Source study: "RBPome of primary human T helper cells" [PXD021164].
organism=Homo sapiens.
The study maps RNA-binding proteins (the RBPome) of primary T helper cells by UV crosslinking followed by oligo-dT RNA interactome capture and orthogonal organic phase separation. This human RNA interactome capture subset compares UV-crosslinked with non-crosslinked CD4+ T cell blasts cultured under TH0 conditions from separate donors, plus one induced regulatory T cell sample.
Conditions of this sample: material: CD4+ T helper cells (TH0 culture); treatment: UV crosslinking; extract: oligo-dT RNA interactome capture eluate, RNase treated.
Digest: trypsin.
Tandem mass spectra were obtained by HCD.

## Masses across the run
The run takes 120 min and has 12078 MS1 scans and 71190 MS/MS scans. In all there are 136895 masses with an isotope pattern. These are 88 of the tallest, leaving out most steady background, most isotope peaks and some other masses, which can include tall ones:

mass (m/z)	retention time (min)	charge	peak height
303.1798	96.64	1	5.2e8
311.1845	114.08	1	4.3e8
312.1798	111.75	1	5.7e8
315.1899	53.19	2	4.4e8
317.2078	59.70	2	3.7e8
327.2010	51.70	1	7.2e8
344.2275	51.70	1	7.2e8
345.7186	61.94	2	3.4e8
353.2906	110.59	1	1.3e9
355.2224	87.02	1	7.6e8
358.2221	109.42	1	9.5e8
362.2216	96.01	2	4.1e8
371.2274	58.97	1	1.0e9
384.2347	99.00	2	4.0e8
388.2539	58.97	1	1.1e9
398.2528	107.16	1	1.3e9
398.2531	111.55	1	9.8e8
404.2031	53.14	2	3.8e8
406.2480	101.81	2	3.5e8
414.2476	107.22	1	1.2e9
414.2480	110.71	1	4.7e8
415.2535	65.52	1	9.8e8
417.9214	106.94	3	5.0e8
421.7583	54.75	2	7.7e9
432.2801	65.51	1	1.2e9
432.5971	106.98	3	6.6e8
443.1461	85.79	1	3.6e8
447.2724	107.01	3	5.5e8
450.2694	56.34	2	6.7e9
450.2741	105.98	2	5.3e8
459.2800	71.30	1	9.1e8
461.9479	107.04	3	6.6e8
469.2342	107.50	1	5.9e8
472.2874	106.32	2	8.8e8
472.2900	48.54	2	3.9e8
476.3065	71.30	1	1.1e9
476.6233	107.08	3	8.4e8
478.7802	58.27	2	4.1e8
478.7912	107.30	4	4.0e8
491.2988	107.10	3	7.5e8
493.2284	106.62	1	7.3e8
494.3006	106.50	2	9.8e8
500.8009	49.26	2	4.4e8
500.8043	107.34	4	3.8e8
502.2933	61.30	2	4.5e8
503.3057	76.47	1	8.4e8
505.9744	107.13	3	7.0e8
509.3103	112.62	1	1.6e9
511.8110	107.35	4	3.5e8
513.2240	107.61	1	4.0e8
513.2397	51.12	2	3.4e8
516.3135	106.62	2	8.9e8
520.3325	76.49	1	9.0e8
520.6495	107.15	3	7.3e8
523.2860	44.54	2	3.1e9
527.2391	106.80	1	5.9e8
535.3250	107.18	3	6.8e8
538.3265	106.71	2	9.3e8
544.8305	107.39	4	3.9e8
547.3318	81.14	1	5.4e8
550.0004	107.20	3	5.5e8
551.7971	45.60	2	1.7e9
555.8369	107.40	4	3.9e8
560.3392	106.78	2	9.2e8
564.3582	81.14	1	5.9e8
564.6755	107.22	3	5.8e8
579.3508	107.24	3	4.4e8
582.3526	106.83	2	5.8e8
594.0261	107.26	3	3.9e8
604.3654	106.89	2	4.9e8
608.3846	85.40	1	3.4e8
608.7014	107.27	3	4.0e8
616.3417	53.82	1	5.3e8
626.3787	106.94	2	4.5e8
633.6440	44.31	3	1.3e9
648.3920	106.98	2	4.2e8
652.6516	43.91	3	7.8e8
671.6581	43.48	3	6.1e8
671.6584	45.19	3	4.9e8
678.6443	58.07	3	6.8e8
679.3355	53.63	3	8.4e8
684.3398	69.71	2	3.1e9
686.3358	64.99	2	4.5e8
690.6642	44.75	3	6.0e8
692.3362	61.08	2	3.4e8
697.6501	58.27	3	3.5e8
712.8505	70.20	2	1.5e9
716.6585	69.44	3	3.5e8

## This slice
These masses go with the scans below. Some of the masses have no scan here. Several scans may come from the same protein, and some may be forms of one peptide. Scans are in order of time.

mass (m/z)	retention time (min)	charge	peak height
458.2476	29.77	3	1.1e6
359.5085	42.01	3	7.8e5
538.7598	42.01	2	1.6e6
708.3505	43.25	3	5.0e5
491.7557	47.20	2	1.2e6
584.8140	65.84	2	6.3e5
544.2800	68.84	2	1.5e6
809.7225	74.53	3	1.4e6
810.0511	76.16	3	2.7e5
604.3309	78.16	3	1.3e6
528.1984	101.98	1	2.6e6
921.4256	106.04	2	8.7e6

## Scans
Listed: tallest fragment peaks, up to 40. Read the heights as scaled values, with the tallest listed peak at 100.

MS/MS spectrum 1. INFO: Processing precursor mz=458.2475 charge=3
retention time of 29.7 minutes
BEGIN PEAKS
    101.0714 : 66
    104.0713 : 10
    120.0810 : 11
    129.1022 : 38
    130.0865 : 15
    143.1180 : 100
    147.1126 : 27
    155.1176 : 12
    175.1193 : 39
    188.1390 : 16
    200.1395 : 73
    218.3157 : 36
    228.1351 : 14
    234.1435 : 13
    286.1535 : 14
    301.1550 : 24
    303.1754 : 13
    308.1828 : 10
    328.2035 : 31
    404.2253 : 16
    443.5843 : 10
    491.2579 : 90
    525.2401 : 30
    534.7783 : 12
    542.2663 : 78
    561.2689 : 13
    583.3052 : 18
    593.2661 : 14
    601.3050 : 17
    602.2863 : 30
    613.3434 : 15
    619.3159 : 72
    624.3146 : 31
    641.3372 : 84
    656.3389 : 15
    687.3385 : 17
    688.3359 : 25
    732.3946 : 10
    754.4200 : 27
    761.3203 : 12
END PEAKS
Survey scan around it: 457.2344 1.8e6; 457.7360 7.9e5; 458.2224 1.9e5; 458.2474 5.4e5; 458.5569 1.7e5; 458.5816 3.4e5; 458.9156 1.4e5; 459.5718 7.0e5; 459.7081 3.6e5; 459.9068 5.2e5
Peak assignments: 101.0714 (a1) | 175.1193 (y1) | 286.1535 (y2-NH3) | 301.1550 (y5-H2O^2) | 303.1754 (y2) | 404.2253 (y3) | 491.2579 (y4) | 525.2401 (b4-NH3) | 542.2663 (b4) | 601.3050 (y5-H2O) | 602.2863 (y5-NH3) | 613.3434 (a5) | 619.3159 (y5) | 624.3146 (b5-NH3) | 641.3372 (b5) | 732.3946 (y6) | 754.4200 (b6)
Call: QRAE[Carbamidomethyl]VLQSTQR (confidence 45%); or [Carbamidomethyl]-QRAEVLQSTQR (confidence 30%)
From: Protein PRRC2C (PRRC2C, Q9Y520), if the peptide is right

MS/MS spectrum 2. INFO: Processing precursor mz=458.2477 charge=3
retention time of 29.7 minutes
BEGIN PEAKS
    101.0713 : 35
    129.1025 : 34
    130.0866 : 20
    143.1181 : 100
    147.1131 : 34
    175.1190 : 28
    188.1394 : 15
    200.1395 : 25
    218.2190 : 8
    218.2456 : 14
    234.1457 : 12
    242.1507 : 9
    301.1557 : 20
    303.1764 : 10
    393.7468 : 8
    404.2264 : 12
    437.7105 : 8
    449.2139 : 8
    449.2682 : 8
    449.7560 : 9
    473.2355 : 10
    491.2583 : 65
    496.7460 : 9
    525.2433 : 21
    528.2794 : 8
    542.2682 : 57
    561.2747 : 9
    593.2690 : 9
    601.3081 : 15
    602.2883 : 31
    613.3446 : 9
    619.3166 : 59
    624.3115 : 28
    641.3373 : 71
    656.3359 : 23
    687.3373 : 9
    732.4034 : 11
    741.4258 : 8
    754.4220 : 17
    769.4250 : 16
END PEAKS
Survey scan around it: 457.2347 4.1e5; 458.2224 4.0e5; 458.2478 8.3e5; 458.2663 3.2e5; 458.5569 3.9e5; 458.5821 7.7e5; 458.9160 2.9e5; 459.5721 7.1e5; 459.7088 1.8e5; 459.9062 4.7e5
Peak assignments: 101.0713 (a1) | 175.1190 (y1) | 242.1507 (internal LQ) | 301.1557 (y5-H2O^2) | 303.1764 (y2) | 404.2264 (y3) | 491.2583 (y4) | 525.2433 (b4-NH3) | 542.2682 (b4) | 601.3081 (y5-H2O) | 602.2883 (y5-NH3) | 613.3446 (a5) | 619.3166 (y5) | 624.3115 (b5-NH3) | 641.3373 (b5) | 732.4034 (y6) | 754.4220 (b6)
Call: QRAE[Carbamidomethyl]VLQSTQR (confidence 40%); or [Carbamidomethyl]-QRAEVLQSTQR (confidence 35%)
From: Protein PRRC2C (PRRC2C, Q9Y520), if the peptide is right

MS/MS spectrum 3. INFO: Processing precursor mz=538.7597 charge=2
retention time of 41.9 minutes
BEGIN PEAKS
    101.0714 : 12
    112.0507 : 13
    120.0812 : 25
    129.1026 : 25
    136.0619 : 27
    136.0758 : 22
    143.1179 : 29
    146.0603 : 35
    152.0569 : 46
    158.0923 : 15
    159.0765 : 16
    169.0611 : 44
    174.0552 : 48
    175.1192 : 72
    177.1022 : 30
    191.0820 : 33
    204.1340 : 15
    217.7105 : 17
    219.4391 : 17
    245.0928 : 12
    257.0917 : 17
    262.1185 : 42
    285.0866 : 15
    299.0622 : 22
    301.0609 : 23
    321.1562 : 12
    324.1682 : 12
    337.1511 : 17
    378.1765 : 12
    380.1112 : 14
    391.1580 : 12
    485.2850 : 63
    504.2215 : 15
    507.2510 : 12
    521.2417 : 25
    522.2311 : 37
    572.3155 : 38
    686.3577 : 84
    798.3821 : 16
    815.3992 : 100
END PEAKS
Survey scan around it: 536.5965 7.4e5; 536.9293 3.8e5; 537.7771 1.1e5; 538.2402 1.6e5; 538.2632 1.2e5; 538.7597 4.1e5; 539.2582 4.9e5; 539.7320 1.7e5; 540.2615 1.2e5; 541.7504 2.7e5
Peak assignments: 158.0923 (y1-NH3) | 175.1192 (y1) | 262.1185 (b2) | 391.1580 (b3) | 485.2850 (y4) | 572.3155 (y5) | 686.3577 (y6) | 815.3992 (y7)
Call: AW[Trp->Kynurenin]ENSPNVR (confidence 85%)
From: Protein PRRC2C (PRRC2C, Q9Y520)

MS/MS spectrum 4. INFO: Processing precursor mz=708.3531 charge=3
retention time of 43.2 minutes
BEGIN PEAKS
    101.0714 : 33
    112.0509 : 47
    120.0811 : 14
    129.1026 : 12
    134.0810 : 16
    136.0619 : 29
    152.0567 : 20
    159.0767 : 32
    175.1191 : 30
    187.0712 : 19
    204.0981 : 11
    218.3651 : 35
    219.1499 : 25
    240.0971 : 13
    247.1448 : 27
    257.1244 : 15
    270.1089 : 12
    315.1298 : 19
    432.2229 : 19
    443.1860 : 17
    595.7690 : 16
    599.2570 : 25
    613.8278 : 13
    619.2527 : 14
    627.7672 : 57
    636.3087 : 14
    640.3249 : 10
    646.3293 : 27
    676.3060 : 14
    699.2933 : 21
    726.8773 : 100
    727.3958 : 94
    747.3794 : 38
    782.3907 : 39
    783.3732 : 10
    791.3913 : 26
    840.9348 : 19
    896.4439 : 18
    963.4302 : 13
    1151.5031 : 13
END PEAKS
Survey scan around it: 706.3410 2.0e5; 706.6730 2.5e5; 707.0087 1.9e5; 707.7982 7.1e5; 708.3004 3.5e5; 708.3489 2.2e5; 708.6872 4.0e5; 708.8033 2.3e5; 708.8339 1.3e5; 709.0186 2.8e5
Peak assignments: 101.0714 (immonium Q) | 159.0767 (a2) | 175.1191 (y1) | 187.0712 (b2) | 257.1244 (internal QQ) | 315.1298 (b3) | 443.1860 (b4) | 613.8278 (y11^2) | 646.3293 (y17^3) | 726.8773 (y13^2) | 782.3907 (y14-H2O^2) | 791.3913 (y14^2) | 840.9348 (y15^2) | 896.4439 (y16-NH3^2)
Call: DAQQVEPEGQE[Carbamidomethyl]KPSPATVR (confidence 30%)
From: Protein PRRC2C (PRRC2C, Q9Y520), if the peptide is right

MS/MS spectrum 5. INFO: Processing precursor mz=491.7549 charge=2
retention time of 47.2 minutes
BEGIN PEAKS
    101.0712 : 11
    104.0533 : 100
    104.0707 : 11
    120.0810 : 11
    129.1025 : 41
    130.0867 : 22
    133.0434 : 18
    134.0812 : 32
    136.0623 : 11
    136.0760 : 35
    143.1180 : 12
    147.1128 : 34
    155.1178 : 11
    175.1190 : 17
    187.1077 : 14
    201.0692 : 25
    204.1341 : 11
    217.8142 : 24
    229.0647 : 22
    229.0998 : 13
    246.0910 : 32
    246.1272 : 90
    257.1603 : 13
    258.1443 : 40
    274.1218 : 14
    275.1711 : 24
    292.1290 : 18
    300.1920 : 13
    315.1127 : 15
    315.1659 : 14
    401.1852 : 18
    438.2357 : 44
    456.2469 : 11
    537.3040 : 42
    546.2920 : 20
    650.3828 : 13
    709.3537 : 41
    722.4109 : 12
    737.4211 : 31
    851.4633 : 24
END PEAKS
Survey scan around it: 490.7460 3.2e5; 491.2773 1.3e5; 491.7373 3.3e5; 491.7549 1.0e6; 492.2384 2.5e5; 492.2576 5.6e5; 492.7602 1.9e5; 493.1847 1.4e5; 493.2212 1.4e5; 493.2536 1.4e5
Peak assignments: 101.0712 (immonium Q) | 104.0533 (immonium M) | 129.1025 (y1-H2O) | 130.0867 (y1-NH3) | 136.0760 (immonium Y) | 147.1128 (y1) | 229.0647 (b2-NH3) | 246.0910 (b2) | 257.1603 (y2-H2O) | 258.1443 (y2-NH3) | 275.1711 (y2) | 292.1290 (internal YQ) | 300.1920 (internal SIV) | 315.1127 (b3-H2O) | 315.1659 (internal NSI) | 438.2357 (y3) | 537.3040 (y4) | 650.3828 (y5) | 737.4211 (y6) | 851.4633 (y7)
Call: MNSIVYQK (confidence 99%)
From: Protein PRRC2C (PRRC2C, Q9Y520)

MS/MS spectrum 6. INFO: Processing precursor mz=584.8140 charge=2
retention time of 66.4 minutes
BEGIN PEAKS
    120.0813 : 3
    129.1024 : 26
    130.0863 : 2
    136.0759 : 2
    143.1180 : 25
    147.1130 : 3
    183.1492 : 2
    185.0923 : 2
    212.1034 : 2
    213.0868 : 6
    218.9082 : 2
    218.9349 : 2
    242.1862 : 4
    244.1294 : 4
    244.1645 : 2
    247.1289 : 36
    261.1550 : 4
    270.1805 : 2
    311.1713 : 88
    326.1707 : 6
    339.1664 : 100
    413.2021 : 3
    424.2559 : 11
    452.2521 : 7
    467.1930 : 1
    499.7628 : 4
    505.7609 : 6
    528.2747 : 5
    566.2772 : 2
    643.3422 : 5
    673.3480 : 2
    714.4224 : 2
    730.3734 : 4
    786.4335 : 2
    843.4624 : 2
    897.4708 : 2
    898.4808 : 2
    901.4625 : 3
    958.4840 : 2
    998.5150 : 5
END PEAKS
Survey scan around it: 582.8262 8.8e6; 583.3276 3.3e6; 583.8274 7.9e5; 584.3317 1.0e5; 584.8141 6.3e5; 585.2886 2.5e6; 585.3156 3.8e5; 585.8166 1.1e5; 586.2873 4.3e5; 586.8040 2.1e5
Peak assignments: 129.1024 (y1-H2O) | 130.0863 (y1-NH3) | 147.1130 (y1) | 183.1492 (a2) | 244.1294 (y2-NH3) | 261.1550 (y2) | 326.1707 (b3) | 528.2747 (y9^2) | 643.3422 (y5) | 730.3734 (y6) | 843.4624 (y7) | 958.4840 (y8)
Call: LPDLSPVE[Carbamidomethyl]NK (confidence 35%)
From: Protein PRRC2C (PRRC2C, Q9Y520), if the peptide is right

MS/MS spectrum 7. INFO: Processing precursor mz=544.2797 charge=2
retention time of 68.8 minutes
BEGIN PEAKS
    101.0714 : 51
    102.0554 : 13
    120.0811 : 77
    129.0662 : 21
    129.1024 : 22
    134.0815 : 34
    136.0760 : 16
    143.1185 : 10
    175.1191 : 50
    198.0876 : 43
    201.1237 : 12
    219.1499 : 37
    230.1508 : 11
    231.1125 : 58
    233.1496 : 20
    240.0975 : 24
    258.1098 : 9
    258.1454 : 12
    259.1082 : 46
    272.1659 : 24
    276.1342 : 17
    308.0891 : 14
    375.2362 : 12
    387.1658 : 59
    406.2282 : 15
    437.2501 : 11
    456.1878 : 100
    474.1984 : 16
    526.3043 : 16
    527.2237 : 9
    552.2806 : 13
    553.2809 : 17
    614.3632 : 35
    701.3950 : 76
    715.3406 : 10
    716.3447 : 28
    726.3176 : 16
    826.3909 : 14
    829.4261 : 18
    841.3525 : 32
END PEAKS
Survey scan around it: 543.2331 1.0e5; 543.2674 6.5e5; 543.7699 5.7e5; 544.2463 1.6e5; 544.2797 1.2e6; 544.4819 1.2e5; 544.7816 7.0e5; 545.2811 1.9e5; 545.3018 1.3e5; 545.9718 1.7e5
Peak assignments: 101.0714 (immonium Q) | 120.0811 (immonium F) | 175.1191 (y1) | 201.1237 (internal TV) | 231.1125 (a2) | 259.1082 (b2) | 272.1659 (y5^2) | 276.1342 (internal FQ) | 375.2362 (y3) | 387.1658 (b3) | 406.2282 (y8-H2O^2) | 456.1878 (b4-H2O) | 474.1984 (b4) | 526.3043 (y5-NH3) | 527.2237 (b5-H2O) | 614.3632 (y6) | 701.3950 (y7)
Call: [Gln->pyro-Glu]-QFQSAPATVR (confidence 99%)
From: Protein PRRC2C (PRRC2C, Q9Y520)

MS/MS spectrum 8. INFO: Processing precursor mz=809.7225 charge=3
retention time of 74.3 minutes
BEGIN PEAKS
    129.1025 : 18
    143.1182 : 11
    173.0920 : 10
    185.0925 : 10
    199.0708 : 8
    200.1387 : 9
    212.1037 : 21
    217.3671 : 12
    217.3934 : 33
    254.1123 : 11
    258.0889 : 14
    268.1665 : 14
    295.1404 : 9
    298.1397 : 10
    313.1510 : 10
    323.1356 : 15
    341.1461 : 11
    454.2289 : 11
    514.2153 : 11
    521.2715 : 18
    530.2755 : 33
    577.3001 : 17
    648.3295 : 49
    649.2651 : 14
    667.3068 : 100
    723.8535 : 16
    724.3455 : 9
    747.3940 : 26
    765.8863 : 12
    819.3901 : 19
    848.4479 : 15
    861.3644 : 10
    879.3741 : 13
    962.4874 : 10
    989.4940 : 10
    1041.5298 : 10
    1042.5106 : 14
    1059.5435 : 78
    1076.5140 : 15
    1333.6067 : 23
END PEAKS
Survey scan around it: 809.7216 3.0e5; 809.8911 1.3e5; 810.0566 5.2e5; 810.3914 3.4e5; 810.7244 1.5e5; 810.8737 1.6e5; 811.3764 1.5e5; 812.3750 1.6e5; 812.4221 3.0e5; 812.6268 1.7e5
Peak assignments: 129.1025 (y1-H2O) | 173.0920 (y3-NH3^2) | 185.0925 (internal PS) | 199.0708 (b2-H2O) | 212.1037 (internal PN) | 295.1404 (internal PNT-H2O) | 298.1397 (b3-H2O) | 313.1510 (internal PNT) | 514.2153 (b5-H2O) | 521.2715 (y10-H2O^2) | 530.2755 (y10^2) | 577.3001 (y5) | 648.3295 (y6) | 747.3940 (y7) | 765.8863 (y15^2) | 848.4479 (y8) | 879.3741 (b8-H2O) | 962.4874 (y9) | 1041.5298 (y10-H2O) | 1042.5106 (y10-NH3) | 1059.5435 (y10)
Call: ESVTDYTTPSSSLPNTVATNNTK (confidence 90%)
From: Protein PRRC2C (PRRC2C, Q9Y520)

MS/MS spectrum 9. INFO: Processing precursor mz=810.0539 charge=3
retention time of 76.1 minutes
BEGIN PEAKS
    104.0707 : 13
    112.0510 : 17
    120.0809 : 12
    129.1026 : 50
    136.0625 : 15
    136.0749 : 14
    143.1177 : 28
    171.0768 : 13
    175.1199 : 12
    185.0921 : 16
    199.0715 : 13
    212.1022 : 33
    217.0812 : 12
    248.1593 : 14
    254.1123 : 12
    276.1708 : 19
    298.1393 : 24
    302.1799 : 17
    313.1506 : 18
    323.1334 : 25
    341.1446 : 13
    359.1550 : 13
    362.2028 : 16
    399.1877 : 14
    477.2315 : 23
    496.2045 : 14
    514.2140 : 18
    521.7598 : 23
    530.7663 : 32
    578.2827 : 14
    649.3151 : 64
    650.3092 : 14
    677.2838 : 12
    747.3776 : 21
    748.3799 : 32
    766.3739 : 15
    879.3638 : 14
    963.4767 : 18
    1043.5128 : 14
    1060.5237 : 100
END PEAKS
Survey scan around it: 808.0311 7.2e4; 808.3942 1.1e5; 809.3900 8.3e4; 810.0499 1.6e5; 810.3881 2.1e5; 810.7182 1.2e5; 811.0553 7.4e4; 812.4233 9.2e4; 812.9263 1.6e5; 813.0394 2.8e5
Relative to scan 8, the neutral mass is about 0.99 Da heavier. Shifted by that mass: that scan's y5 to 578.2827, y6 to 649.3151, y7 to 748.3799, y9 to 963.4767, y10 to 1060.5237.
Peak assignments: 129.1026 (y1-H2O) | 136.0749 (immonium Y) | 185.0921 (internal PS) | 199.0715 (b2-H2O) | 212.1022 (internal PN) | 217.0812 (b2) | 248.1593 (y2) | 298.1393 (b3-H2O) | 313.1506 (internal PNT) | 359.1550 (internal PSSS) | 362.2028 (y3) | 399.1877 (b4-H2O) | 477.2315 (y4) | 514.2140 (b5-H2O) | 521.7598 (y10-H2O^2) | 530.7663 (y10^2) | 578.2827 (y5) | 649.3151 (y6) | 677.2838 (b6-H2O) | 748.3799 (y7) | 766.3739 (y15^2) | 879.3638 (b8-H2O) | 963.4767 (y9) | 1043.5128 (y10-NH3) | 1060.5237 (y10)
Call: ESVTDYTTPSSSLPNTVATN[Deamidated]NTK (confidence 80%); or ESVTDYTTPSSSLPNTVATNN[Deamidated]TK (confidence 10%)
From: Protein PRRC2C (PRRC2C, Q9Y520)

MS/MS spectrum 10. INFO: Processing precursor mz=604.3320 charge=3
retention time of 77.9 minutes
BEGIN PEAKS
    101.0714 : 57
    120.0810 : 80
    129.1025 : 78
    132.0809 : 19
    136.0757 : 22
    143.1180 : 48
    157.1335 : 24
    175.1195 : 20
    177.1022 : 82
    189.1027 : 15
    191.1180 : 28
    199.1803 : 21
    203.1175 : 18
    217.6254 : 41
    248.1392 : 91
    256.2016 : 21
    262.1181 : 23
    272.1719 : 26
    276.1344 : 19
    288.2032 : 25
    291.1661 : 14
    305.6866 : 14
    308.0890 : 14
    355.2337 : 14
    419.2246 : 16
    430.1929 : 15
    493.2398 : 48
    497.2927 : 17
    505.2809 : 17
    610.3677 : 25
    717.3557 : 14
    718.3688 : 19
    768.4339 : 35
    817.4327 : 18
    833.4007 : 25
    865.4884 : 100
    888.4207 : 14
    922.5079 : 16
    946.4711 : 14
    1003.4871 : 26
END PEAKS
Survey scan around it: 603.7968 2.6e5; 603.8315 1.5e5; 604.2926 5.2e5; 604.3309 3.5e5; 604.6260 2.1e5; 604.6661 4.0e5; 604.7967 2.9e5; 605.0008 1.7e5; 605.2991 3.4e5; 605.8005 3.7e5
Peak assignments: 101.0714 (a1) | 120.0810 (immonium F) | 175.1195 (y1) | 248.1392 (a2) | 276.1344 (b2) | 305.6866 (y6^2) | 497.2927 (y10^2) | 610.3677 (y6) | 768.4339 (y8) | 865.4884 (y9)
Call: [Carbamidomethyl]-AFGSGIDIKPGTPPIAGR (confidence 25%); or AFGSGID[Carbamidomethyl]IKPGTPPIAGR (confidence 5%)
From: Protein PRRC2C (PRRC2C, Q9Y520), if the peptide is right

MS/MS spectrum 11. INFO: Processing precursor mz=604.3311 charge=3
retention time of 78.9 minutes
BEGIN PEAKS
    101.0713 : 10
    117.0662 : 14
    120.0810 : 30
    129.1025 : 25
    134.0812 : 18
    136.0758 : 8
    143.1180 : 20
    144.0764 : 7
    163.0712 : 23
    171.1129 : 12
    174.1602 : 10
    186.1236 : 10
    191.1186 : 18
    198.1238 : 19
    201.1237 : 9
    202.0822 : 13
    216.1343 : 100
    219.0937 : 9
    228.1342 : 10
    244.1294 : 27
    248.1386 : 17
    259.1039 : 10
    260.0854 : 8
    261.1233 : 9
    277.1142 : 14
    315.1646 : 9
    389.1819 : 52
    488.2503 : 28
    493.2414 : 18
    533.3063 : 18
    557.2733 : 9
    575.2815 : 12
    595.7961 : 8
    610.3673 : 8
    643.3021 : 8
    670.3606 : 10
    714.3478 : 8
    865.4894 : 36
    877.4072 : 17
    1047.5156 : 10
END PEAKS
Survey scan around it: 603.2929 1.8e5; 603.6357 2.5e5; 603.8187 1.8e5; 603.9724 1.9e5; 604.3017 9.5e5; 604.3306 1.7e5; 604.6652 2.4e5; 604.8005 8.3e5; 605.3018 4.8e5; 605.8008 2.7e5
Peak assignments: 101.0713 (a1) | 120.0810 (immonium F) | 248.1386 (a2) | 610.3673 (y6) | 865.4894 (y9)
Call: [Carbamidomethyl]-AFGSGIDIKPGTPPIAGR (confidence 25%); or AFGSGID[Carbamidomethyl]IKPGTPPIAGR (confidence 10%)
From: Protein PRRC2C (PRRC2C, Q9Y520), if the peptide is right

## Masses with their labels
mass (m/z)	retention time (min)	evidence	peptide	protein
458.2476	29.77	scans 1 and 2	QRAE[Carbamidomethyl]VLQSTQR (only a guess)	PRRC2C, if the peptide is right
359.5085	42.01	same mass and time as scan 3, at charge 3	AW[Trp->Kynurenin]ENSPNVR	PRRC2C
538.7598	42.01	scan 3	AW[Trp->Kynurenin]ENSPNVR	PRRC2C
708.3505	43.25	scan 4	DAQQVEPEGQE[Carbamidomethyl]KPSPATVR (only a guess)	PRRC2C, if the peptide is right
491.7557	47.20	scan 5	MNSIVYQK	PRRC2C
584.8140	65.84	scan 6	LPDLSPVE[Carbamidomethyl]NK (only a guess)	PRRC2C, if the peptide is right
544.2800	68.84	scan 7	[Gln->pyro-Glu]-QFQSAPATVR	PRRC2C
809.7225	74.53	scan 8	ESVTDYTTPSSSLPNTVATNNTK	PRRC2C
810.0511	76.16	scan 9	ESVTDYTTPSSSLPNTVATN[Deamidated]NTK (site uncertain)	PRRC2C
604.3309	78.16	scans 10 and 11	[Carbamidomethyl]-AFGSGIDIKPGTPPIAGR (only a guess)	PRRC2C, if the peptide is right
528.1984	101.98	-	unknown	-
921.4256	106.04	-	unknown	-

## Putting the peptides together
- Scans 3, 5, 7, 8 and 9: 4 peptides of Protein PRRC2C (PRRC2C, Q9Y520). These scans cover residues 2185-2207, 2256-2264 and 2702-2719 of its 2896 residues. Scans 1, 2, 4, 6, 10 and 11 may belong here too.